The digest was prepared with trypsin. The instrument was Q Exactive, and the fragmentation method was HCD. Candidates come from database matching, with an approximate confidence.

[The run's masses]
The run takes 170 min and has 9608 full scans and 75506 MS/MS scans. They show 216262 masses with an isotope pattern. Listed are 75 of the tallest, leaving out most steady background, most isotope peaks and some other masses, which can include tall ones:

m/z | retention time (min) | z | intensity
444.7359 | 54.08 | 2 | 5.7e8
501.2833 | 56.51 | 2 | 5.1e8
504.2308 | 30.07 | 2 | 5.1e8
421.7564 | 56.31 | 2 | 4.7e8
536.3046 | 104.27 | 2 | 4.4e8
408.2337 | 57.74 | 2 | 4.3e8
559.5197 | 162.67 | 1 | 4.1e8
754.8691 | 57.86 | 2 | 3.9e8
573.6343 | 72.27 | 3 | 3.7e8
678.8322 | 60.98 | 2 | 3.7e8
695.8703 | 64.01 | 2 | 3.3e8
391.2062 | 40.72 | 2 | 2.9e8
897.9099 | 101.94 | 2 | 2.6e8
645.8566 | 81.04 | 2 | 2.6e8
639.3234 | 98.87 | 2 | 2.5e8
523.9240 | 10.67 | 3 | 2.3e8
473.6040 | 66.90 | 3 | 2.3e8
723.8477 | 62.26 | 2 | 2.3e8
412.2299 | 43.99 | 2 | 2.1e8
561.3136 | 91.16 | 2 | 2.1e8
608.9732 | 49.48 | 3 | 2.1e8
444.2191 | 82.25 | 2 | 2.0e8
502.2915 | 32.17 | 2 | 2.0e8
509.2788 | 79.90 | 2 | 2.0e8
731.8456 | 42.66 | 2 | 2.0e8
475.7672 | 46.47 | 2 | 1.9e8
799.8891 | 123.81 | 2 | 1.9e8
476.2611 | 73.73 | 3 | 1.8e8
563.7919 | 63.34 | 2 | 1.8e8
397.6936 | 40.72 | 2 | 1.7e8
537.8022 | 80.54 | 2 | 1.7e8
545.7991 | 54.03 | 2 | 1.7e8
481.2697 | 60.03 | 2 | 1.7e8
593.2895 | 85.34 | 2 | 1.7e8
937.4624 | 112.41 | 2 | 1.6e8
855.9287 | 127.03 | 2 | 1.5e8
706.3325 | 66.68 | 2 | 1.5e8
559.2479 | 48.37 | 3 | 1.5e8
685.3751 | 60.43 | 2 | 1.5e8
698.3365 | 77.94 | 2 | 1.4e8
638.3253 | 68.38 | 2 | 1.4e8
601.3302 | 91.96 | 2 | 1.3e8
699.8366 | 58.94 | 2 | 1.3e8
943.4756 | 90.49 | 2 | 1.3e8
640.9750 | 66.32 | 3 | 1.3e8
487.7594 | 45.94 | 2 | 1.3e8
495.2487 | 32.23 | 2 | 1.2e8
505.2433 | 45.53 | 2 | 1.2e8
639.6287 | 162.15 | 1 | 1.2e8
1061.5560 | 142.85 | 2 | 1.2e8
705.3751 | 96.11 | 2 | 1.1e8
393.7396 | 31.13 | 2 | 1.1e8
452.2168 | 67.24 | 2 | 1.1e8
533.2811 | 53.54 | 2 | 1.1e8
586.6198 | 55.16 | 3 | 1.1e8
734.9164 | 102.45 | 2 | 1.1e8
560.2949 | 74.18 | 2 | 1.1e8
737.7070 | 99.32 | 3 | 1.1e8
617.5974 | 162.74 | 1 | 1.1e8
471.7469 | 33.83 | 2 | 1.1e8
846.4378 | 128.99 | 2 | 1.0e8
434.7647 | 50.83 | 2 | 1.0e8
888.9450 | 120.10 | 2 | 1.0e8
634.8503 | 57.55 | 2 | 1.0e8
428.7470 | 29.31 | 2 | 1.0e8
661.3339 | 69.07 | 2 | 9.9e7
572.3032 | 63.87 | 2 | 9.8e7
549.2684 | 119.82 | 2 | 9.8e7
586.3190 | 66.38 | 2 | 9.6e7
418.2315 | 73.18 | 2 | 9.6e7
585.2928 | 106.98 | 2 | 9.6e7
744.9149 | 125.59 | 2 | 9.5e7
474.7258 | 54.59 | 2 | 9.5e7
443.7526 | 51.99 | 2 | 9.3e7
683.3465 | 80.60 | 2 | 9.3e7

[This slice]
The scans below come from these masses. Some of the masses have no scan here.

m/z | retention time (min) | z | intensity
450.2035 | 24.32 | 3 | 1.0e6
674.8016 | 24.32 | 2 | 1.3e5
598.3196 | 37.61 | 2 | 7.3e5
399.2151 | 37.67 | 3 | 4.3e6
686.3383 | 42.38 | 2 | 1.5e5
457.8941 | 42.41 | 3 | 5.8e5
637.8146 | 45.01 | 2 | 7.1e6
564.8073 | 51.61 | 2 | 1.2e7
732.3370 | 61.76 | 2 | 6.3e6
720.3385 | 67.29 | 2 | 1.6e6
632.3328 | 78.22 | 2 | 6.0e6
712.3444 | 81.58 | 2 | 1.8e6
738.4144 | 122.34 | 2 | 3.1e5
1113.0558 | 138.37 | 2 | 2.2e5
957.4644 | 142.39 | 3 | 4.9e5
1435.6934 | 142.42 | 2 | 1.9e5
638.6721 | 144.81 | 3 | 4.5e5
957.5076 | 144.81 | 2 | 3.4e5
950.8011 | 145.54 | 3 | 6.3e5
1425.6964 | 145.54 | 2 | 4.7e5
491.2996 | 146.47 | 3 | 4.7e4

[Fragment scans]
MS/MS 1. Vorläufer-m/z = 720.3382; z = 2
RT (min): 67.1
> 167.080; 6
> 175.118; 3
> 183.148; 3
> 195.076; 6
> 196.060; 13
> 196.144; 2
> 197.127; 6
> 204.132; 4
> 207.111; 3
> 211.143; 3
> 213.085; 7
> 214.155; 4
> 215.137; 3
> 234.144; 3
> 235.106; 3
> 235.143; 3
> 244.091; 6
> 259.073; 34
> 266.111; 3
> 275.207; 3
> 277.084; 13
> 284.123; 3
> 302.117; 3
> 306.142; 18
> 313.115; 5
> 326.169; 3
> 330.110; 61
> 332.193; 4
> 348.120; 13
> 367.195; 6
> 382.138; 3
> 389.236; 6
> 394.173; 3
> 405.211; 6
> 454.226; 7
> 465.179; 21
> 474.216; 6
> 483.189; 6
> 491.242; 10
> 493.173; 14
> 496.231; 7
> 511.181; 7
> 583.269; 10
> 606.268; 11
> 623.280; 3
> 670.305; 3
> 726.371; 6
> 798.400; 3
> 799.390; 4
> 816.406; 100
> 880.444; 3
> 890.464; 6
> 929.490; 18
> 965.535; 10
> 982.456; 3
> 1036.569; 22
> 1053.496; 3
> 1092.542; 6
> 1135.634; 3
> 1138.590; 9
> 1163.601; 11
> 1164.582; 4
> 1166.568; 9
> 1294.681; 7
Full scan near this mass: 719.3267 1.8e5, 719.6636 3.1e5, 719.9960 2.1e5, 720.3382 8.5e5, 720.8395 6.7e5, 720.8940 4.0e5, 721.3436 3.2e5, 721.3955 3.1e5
Peak labels:
183.148 internal IP-CO
207.111 internal AY-CO
211.143 internal IP
213.085 b2-CH4SO
234.144 y2
235.106 internal AY
244.091 internal DQ
259.073 b2-H2O
277.084 b2
284.123 b3-CH4SO
326.169 internal PLD
330.110 b3-H2O
348.120 b3
382.138 internal M(ox)AY
454.226 internal PLDQ
474.216 y4-NH3
483.189 a4
491.242 y4
493.173 b4-H2O
511.181 b4
583.269 internal PLDQE
606.268 y5
798.400 y7-H2O
816.406 y7
929.490 y8
1092.542 y9
What it could be:
1. EM(ox)AYIPLDQESK (prob. 0.99)

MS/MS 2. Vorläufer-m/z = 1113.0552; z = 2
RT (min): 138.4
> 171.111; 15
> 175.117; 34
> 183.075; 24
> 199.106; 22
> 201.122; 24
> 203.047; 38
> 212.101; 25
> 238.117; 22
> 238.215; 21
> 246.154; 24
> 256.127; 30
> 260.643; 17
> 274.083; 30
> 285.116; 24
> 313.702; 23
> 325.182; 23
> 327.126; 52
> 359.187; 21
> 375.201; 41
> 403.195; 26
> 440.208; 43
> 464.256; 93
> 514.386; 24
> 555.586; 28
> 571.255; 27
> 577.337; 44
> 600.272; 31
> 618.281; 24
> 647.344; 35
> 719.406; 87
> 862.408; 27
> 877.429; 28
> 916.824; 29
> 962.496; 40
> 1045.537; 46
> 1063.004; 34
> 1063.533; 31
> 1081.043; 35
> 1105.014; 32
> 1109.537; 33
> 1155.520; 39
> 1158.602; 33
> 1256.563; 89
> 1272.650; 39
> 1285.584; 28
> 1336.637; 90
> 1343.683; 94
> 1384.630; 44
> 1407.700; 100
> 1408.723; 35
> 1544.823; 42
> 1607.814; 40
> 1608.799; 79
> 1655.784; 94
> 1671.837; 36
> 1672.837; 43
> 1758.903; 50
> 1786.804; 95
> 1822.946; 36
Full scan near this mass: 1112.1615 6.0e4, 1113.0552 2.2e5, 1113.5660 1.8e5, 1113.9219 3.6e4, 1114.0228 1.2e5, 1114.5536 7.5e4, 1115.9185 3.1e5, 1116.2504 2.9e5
Peak labels:
171.111 a2
175.117 y1
199.106 b2
238.117 b3-H2O
246.154 y2
256.127 b3
375.201 a4
403.195 b4
464.256 y4
577.337 y5
600.272 b7-H2O
618.281 b7
719.406 y7
962.496 y9
1045.537 y10-CH4SO
1081.043 prec-CH4SO²⁺
1109.537 y10
1272.650 y12-CH4SO
1336.637 y12
1407.700 y13
1607.814 y15
1758.903 y18-CH4SO
What it could be:
1. TPGFSGASLANLM(ox)NEAAIFAAR (prob. 0.99)

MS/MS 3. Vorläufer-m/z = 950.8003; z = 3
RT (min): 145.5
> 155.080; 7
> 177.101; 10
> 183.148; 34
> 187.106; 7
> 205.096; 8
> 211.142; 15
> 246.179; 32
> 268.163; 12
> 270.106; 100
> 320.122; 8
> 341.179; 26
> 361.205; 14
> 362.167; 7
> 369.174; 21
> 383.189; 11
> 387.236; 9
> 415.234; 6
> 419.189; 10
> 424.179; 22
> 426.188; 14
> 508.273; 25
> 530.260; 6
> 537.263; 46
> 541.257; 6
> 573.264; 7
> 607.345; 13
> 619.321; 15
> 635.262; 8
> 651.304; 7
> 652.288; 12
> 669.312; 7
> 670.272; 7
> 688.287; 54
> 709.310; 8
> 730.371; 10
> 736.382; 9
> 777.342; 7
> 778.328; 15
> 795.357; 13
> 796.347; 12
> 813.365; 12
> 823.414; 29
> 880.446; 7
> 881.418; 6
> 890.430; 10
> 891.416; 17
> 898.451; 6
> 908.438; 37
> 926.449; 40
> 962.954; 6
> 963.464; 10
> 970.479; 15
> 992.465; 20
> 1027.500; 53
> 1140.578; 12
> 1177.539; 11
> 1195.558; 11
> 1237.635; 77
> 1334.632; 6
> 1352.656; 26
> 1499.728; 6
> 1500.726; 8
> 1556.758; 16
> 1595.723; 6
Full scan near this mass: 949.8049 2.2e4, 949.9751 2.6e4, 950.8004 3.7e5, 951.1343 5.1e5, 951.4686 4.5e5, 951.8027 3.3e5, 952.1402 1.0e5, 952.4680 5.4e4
Peak labels:
155.080 internal PG
177.101 internal GF-CO
183.148 internal LP-CO
205.096 internal GF
211.142 internal LP
246.179 y2
268.163 internal LPG
270.106 internal PGD
320.122 internal GFD
361.205 y3
362.167 internal VFD
369.174 internal PGDV
383.189 internal LPGD
415.234 internal PLGF
419.189 internal DVGF
424.179 b4-NH3
508.273 y4
537.263 b5-NH3
541.257 internal PTNLD
573.264 internal PGDVGF
607.345 y5
619.321 y11²⁺
651.304 b6-H2O
652.288 b6-NH3
669.312 b6
709.310 b7-NH3
736.382 y6
795.357 b8-H2O
796.347 b8-NH3
813.365 b8
823.414 y7
898.451 a9
908.438 b9-H2O
926.449 b9
962.954 y18²⁺
970.479 y8
1027.500 y9
1140.578 y10
1177.539 b12-H2O
1195.558 b12
1237.635 y11
1352.656 y12
1499.728 y13
1500.726 y13 iso1
1556.758 y14
1595.723 b16-H2O
What it could be:
1. QPTNLDGSLPGDVGFDPLGFSEVFDVK (prob. 0.99)

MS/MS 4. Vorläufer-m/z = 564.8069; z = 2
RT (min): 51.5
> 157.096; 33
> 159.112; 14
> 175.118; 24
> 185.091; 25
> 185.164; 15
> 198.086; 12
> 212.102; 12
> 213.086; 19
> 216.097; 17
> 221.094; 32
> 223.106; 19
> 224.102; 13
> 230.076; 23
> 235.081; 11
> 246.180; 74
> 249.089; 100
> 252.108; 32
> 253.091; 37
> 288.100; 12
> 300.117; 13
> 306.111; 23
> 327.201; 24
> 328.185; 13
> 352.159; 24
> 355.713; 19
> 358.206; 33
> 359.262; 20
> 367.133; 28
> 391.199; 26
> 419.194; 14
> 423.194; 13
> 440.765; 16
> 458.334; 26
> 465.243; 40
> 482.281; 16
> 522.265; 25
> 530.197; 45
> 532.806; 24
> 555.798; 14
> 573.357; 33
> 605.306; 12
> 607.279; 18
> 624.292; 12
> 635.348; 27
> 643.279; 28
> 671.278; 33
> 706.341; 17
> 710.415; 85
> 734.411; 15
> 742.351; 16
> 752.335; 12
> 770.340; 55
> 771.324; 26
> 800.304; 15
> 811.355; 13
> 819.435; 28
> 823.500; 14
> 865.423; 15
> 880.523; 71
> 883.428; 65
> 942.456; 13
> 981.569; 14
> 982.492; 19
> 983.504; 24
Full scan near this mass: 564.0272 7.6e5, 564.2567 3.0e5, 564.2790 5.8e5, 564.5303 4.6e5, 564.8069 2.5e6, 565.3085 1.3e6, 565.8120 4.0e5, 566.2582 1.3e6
Peak labels:
185.091 b2-CH4SO
221.094 a2
246.180 y2
249.089 b2
288.100 b3-H2O
306.111 b3
352.159 internal VHD
359.262 y3
440.765 y8²⁺
465.243 internal VHDI
482.281 y9-H2O²⁺
532.806 prec-CH4SO²⁺
555.798 prec-H2O²⁺
742.351 a7
752.335 b7-H2O
770.340 b7
819.435 b8-CH4SO
823.500 y7
865.423 b8-H2O
880.523 y8
883.428 b8
981.569 y9
982.492 b9
What it could be:
1. M(ox)TGVHDILVK (prob. 0.75)

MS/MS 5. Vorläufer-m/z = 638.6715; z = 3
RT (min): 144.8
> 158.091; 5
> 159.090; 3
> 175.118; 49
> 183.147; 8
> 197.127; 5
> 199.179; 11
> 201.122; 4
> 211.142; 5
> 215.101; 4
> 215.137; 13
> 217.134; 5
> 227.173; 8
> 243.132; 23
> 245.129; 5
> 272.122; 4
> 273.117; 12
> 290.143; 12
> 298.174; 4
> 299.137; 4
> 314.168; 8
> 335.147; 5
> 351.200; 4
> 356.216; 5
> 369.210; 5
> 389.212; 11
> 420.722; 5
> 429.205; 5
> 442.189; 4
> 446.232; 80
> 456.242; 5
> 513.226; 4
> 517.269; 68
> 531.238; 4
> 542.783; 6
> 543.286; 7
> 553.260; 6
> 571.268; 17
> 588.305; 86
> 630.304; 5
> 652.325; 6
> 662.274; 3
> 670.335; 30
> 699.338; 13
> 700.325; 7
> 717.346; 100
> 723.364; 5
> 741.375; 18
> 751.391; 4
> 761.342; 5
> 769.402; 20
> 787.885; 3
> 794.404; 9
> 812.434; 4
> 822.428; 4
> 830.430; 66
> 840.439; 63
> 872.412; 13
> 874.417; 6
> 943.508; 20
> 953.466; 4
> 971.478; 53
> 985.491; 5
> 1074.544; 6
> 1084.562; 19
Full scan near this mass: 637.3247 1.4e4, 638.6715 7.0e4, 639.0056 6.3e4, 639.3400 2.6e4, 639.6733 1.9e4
Peak labels:
158.091 y1-NH3
175.118 y1
183.147 internal PI-CO
197.127 b2
199.179 internal LL-CO
201.122 internal IS
211.142 internal PI
215.101 internal DV
215.137 internal LE-CO
217.134 internal ML-CO
227.173 internal LL
243.132 internal LE
245.129 internal ML
272.122 internal EAA
273.117 y2-NH3
290.143 y2
298.174 internal PIS
314.168 internal LEA
356.216 internal LLE
369.210 internal PISA
389.212 y3
429.205 y4-NH3
446.232 y4
456.242 internal PISAS
517.269 y5
571.268 internal PISASD
588.305 y6
652.325 b7-H2O
670.335 b7
699.338 y7-H2O
700.325 y7-NH3
717.346 y7
751.391 b8-H2O
769.402 b8
822.428 b9-H2O
830.430 y8
840.439 b9
943.508 y9
953.466 b10-H2O
971.478 b10
1074.544 y10
1084.562 b11
What it could be:
1. VPISASDVAMLLEAAGVDR (prob. 0.99)

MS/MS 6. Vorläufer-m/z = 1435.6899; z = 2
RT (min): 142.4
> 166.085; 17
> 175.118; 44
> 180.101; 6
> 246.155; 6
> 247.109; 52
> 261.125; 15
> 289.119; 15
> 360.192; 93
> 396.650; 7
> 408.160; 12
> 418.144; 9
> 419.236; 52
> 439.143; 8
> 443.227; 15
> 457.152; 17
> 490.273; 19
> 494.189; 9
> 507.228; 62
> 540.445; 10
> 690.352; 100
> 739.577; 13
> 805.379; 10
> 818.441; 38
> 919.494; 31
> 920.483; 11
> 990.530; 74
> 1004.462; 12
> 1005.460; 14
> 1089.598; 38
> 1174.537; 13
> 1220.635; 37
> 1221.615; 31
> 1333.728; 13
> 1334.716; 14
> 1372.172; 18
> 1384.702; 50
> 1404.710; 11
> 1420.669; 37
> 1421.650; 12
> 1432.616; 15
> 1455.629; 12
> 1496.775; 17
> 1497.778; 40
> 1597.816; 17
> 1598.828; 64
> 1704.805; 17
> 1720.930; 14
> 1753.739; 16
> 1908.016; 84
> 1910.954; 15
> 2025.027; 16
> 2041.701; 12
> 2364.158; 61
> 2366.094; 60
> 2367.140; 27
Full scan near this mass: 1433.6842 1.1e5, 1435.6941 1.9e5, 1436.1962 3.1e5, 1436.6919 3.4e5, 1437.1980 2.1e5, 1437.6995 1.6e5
Peak labels:
175.118 y1
419.236 y3
457.152 internal PEDD
490.273 y4
818.441 y8
919.494 y9
990.530 y10
1089.598 y11
1220.635 y12
1333.728 y13
1496.775 y14
1597.816 y15
What it could be:
1. VMLMPEDDPNMTYIMVATGTGIAPFR (prob. 0.90)

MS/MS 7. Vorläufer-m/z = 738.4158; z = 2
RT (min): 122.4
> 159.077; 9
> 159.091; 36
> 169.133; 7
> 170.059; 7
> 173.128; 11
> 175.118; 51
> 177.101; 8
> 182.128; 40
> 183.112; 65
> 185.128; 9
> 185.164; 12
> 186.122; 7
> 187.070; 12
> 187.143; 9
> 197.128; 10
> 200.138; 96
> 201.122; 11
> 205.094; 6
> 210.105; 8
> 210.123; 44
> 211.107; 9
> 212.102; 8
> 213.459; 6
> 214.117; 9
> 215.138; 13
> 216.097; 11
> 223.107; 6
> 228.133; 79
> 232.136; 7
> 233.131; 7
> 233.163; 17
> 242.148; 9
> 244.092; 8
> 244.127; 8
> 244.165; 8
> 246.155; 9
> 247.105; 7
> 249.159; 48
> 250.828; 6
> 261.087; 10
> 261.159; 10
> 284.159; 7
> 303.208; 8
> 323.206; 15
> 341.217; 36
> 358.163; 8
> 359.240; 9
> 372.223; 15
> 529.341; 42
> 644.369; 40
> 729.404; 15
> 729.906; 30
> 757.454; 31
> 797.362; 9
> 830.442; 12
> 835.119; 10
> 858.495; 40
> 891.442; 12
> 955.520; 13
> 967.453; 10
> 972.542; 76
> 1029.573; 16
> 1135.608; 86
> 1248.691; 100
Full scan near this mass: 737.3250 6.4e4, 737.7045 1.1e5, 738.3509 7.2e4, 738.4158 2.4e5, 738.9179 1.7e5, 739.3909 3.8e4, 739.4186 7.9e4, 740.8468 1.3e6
Peak labels:
159.077 internal DA-CO
175.118 y1
185.128 internal LA
187.070 internal DA
187.143 internal TI-CO
197.128 internal TI-H2O
200.138 a2
210.123 b2-H2O
211.107 b2-NH3
215.138 internal TI
216.097 internal NT
228.133 b2
246.155 y2
323.206 b3-H2O
341.217 b3
359.240 y3
529.341 y5
644.369 y6
729.404 prec-H2O²⁺
757.454 y7
858.495 y8
955.520 y9-NH3
972.542 y9
1135.608 y10
1248.691 y11
What it could be:
1. QVLYNTIDAVLAR (prob. 0.99)

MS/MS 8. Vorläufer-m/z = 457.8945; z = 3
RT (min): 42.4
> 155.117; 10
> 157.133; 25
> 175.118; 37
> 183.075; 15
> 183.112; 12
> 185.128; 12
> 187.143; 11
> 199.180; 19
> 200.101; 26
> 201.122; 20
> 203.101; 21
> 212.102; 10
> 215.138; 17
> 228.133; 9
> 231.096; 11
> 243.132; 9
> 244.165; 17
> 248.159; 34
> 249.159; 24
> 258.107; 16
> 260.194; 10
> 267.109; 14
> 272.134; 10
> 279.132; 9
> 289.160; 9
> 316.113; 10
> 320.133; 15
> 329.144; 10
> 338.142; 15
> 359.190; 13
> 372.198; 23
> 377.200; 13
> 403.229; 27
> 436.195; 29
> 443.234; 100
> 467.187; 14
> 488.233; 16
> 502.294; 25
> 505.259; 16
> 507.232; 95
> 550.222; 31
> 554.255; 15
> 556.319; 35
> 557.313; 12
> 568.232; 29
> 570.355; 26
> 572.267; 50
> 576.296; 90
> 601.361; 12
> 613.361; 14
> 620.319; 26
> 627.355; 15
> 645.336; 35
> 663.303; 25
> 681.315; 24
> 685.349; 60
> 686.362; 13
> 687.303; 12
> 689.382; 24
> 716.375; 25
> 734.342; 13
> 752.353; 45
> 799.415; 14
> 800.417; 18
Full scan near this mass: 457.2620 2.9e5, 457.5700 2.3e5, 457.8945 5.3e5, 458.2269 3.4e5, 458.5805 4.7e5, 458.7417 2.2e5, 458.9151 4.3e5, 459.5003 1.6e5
Peak labels:
175.118 y1
183.075 b2-H2O
272.134 y2-NH3
289.160 y2
320.133 b3-H2O
338.142 b3
372.198 y3-CH4SO
436.195 y3
443.234 y4-CH4SO
467.187 b4
507.232 y4
550.222 b5-H2O
556.319 y5-CH4SO
568.232 b5
620.319 y5
627.355 y6-CH4SO
663.303 b6-H2O
681.315 b6
734.342 b7-H2O
752.353 b7
What it could be:
1. EAHETLALAM(ox)NR (prob. 0.99)

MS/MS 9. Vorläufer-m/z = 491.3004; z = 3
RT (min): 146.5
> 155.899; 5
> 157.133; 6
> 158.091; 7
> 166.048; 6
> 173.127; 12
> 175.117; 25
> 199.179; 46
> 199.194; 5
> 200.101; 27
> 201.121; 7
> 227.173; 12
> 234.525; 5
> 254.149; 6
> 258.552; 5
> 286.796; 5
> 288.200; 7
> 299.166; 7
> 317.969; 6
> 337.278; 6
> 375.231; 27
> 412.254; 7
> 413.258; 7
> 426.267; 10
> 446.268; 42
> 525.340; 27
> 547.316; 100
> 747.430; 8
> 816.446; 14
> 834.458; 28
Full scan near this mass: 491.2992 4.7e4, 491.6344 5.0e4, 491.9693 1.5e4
Peak labels:
158.091 y1-NH3
173.127 internal IS-CO
175.117 y1
199.179 a2
200.101 internal AQ
201.121 internal IS
227.173 b2
288.200 y2
299.166 internal AQV
375.231 y3
412.254 internal IAQV
426.267 b4
446.268 y4
525.340 b5
547.316 y5
747.430 y7
816.446 y8-H2O
834.458 y8
What it could be:
1. LIAQVISSLTASLR (prob. 0.80)
2. LIAQVISSITASLR (prob. 0.20)

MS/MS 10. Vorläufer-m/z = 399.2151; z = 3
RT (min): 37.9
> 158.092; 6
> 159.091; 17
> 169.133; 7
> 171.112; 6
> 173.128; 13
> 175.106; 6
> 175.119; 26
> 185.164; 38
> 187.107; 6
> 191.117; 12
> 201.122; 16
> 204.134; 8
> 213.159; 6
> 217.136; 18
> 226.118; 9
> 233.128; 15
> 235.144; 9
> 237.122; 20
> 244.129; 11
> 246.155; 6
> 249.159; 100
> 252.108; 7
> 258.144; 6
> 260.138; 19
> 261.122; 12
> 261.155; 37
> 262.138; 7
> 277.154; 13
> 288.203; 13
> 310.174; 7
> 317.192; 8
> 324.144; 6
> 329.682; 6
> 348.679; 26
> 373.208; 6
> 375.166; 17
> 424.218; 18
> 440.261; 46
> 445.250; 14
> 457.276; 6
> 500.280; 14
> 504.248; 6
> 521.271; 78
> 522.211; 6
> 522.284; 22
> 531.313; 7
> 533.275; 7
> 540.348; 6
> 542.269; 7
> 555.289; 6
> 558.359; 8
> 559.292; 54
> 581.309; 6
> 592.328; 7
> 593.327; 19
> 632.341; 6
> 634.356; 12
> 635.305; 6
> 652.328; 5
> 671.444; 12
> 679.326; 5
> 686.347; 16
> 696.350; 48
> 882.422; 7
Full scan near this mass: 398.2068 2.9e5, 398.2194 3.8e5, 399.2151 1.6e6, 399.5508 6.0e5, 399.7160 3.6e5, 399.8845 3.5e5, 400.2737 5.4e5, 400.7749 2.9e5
Peak labels:
158.092 y1-NH3
159.091 immonium W
175.119 y1
185.164 a2
213.159 b2
246.155 y2
317.192 y3
348.679 y6²⁺
445.250 y4
500.280 b4
542.269 y5-NH3
559.292 y5
679.326 y6-NH3
696.350 y6
882.422 y7
What it could be:
1. IVTWHNQAAR (prob. 0.99)

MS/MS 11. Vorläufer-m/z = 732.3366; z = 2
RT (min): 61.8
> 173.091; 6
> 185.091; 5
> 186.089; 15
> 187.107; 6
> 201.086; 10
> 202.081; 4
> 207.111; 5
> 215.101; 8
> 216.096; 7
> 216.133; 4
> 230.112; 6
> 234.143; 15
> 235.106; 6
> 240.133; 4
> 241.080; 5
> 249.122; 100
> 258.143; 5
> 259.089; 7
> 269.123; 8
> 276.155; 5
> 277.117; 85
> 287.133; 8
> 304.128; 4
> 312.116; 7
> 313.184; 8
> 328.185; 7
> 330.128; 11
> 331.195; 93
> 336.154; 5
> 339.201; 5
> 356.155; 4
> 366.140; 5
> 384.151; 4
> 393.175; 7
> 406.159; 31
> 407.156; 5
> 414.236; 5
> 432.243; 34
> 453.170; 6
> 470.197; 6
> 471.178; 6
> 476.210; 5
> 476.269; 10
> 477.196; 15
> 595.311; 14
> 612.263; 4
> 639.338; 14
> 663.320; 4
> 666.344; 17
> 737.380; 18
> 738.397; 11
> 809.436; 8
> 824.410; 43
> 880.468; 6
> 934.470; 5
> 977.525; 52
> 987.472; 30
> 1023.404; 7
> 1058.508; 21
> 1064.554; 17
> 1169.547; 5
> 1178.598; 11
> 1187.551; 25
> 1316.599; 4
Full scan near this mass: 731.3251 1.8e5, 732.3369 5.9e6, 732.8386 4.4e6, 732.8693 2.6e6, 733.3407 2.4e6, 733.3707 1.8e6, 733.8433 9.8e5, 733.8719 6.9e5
Peak labels:
173.091 internal EA-CO
201.086 internal EA
207.111 internal AY-CO
235.106 internal AY
241.080 internal EE-H2O
249.122 a2
259.089 internal EE
277.117 b2
312.116 internal EEA-H2O
330.128 internal EEA
393.175 internal AYSA
406.159 b3
477.196 b4
666.344 y6
737.380 y7
824.410 y8
987.472 y9
1058.508 y10
1169.547 y11-H2O
1187.551 y11
1316.599 y12
What it could be:
1. FEEAYSASYTPAK (prob. 0.99)

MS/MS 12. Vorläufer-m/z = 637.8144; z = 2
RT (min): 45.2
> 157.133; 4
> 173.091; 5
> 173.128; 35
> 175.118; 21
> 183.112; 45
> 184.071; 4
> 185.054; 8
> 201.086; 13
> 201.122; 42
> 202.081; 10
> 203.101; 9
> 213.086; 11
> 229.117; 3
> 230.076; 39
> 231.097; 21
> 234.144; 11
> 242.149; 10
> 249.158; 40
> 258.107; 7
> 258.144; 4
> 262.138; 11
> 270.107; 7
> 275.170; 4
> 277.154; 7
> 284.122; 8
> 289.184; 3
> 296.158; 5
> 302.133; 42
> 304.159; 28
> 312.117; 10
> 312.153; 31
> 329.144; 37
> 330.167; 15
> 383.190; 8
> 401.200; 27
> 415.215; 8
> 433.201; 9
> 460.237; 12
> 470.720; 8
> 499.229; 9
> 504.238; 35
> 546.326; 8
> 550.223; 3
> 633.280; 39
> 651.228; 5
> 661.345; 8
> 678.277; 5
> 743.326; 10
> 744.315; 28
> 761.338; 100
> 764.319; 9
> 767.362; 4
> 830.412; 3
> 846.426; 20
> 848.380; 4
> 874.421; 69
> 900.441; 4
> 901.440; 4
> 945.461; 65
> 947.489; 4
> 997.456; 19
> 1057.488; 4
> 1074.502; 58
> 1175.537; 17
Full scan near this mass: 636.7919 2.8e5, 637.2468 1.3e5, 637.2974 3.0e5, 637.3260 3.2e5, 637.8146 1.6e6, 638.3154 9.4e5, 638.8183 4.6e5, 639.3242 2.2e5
Peak labels:
173.091 internal EA-CO
173.128 a2
175.118 y1
183.112 b2-H2O
201.086 internal EA
201.122 b2
203.101 internal TE-CO
213.086 internal TE-H2O
231.097 internal TE
242.149 internal IQ
258.107 internal QE
284.122 internal TEA-H2O
302.133 internal TEA
304.159 y2
312.153 b3-H2O
329.144 internal QEA
330.167 b3
383.190 b4-H2O
401.200 b4
415.215 internal TEAI
433.201 y3
504.238 y4
633.280 y5
743.326 y6-H2O
744.315 y6-NH3
761.338 y6
874.421 y7
945.461 y8
1074.502 y9
1175.537 y10
What it could be:
1. VTEAIQEAEER (prob. 0.99)

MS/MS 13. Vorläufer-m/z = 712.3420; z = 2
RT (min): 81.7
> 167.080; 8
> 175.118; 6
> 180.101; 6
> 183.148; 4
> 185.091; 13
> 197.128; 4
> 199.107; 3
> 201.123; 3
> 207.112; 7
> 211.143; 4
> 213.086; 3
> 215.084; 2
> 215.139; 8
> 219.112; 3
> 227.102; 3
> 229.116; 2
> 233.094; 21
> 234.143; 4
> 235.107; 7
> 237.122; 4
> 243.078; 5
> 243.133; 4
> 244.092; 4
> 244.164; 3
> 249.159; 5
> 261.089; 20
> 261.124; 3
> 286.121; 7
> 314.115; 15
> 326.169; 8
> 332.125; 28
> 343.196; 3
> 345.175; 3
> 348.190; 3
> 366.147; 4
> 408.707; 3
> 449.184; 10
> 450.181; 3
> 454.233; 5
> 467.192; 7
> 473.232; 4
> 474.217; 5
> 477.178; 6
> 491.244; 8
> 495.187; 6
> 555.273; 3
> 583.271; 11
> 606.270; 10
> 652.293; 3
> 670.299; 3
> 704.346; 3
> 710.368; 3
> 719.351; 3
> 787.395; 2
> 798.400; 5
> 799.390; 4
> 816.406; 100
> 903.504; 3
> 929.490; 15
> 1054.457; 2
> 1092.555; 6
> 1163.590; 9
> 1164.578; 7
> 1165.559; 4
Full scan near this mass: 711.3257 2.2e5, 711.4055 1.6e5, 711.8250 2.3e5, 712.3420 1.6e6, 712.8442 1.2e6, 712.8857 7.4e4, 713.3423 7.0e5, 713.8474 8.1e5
Compared with scan 1, this peptide measures about 15.99 Da lighter. Recurring here: that scan's y2, y4, y5, y7, y8 and y9. Moved by the same mass: scan 1's b2 to 261.089, b3 to 332.125, b4 to 495.187.
Peak labels:
183.148 internal IP-CO
201.123 internal LD-CO
207.112 internal AY-CO
211.143 internal IP
229.116 internal LD
233.094 a2
234.143 y2
235.107 internal AY
243.078 b2-H2O
244.092 internal DQ
261.089 b2
314.115 b3-H2O
326.169 internal PLD
332.125 b3
345.175 y3-H2O
348.190 internal AYI
366.147 internal MAY
408.707 y7²⁺
467.192 a4
473.232 y4-H2O
474.217 y4-NH3
477.178 b4-H2O
491.244 y4
495.187 b4
583.271 internal PLDQE
606.270 y5
670.299 internal PLDQES
719.351 y6
798.400 y7-H2O
816.406 y7
929.490 y8
1092.555 y9
1163.590 y10
What it could be:
1. EMAYIPLDQESK (prob. 0.99)

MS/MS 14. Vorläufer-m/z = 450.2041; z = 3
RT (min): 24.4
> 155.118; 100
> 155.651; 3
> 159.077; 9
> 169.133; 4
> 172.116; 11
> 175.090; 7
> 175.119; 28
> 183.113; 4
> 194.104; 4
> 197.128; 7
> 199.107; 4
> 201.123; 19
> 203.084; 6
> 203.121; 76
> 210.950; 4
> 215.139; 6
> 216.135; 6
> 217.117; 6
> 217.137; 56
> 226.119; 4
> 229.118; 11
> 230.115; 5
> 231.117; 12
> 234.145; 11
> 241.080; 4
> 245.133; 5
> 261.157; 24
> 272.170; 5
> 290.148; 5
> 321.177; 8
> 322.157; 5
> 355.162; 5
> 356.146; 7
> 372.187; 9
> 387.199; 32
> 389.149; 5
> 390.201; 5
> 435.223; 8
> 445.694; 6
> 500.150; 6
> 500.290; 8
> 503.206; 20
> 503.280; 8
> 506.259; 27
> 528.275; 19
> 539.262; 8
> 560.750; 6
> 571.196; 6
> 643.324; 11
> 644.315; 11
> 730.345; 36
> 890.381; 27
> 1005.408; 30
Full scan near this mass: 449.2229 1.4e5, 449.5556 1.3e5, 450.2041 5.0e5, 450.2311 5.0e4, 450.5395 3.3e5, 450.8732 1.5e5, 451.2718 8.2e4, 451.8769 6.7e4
Peak labels:
203.121 a2
216.135 y2-H2O
217.117 y2-NH3
231.117 b2
234.145 y2
321.177 y3
389.149 internal IDC(cam)
435.223 y4
445.694 y8²⁺
503.206 y9²⁺
506.259 y5
643.324 y6
730.345 y7
890.381 y8
1005.408 y9
What it could be:
1. VMIDC(cam)SHANSSK (prob. 0.99)

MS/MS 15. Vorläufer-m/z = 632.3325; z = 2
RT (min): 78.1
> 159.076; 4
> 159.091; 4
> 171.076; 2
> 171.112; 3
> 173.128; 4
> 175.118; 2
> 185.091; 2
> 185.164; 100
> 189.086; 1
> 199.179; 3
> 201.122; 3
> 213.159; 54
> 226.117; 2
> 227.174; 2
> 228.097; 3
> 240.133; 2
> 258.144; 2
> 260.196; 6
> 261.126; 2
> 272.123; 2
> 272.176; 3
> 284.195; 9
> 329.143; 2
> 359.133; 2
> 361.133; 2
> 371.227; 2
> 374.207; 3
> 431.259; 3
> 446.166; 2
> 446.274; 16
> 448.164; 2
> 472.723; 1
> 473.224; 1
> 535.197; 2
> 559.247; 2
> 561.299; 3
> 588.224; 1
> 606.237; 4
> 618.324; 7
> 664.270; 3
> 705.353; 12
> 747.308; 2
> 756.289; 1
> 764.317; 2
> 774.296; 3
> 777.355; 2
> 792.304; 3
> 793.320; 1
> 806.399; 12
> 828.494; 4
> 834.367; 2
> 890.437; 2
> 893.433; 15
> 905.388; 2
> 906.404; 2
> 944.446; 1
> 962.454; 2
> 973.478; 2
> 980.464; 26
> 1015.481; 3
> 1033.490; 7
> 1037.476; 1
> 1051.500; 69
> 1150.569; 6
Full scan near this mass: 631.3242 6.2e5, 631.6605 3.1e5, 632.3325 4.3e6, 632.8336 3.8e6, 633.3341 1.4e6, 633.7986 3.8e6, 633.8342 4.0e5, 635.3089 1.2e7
Peak labels:
159.076 internal AS
159.091 immonium W
171.076 internal ST-H2O
171.112 internal VA
185.164 a2
189.086 internal ST
213.159 b2
240.133 internal VAS-H2O
258.144 internal VAS
260.196 y2
284.195 b3
359.133 internal GDW
361.133 internal TSGD
371.227 b4
446.166 internal SGDW
446.274 y3
561.299 y4
618.324 y5
705.353 y6
806.399 y7
893.433 y8
962.454 y9-H2O
980.464 y9
1033.490 y10-H2O
1051.500 y10
1150.569 y11
What it could be:
1. LVASSTSGDWLK (prob. 0.99)

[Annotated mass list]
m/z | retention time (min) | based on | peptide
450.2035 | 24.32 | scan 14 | VMIDC(cam)SHANSSK
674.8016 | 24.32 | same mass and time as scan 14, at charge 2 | VMIDC(cam)SHANSSK
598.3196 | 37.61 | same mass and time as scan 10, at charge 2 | IVTWHNQAAR
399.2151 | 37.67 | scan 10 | IVTWHNQAAR
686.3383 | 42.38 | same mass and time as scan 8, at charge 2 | EAHETLALAM(ox)NR
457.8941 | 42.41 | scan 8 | EAHETLALAM(ox)NR
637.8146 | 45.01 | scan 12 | VTEAIQEAEER
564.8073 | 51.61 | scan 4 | M(ox)TGVHDILVK (uncertain)
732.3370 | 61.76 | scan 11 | FEEAYSASYTPAK
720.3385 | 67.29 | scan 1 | EM(ox)AYIPLDQESK
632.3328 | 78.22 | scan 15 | LVASSTSGDWLK
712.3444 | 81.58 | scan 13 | EMAYIPLDQESK
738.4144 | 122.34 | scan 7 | QVLYNTIDAVLAR
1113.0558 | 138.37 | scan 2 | TPGFSGASLANLM(ox)NEAAIFAAR
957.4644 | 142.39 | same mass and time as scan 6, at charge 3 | VMLMPEDDPNMTYIMVATGTGIAPFR
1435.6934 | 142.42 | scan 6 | VMLMPEDDPNMTYIMVATGTGIAPFR
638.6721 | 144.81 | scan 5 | VPISASDVAMLLEAAGVDR
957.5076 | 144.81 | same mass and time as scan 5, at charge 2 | VPISASDVAMLLEAAGVDR
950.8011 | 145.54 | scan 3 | QPTNLDGSLPGDVGFDPLGFSEVFDVK
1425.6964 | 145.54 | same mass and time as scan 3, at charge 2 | QPTNLDGSLPGDVGFDPLGFSEVFDVK
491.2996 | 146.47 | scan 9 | LIAQVISSLTASLR (I or L uncertain)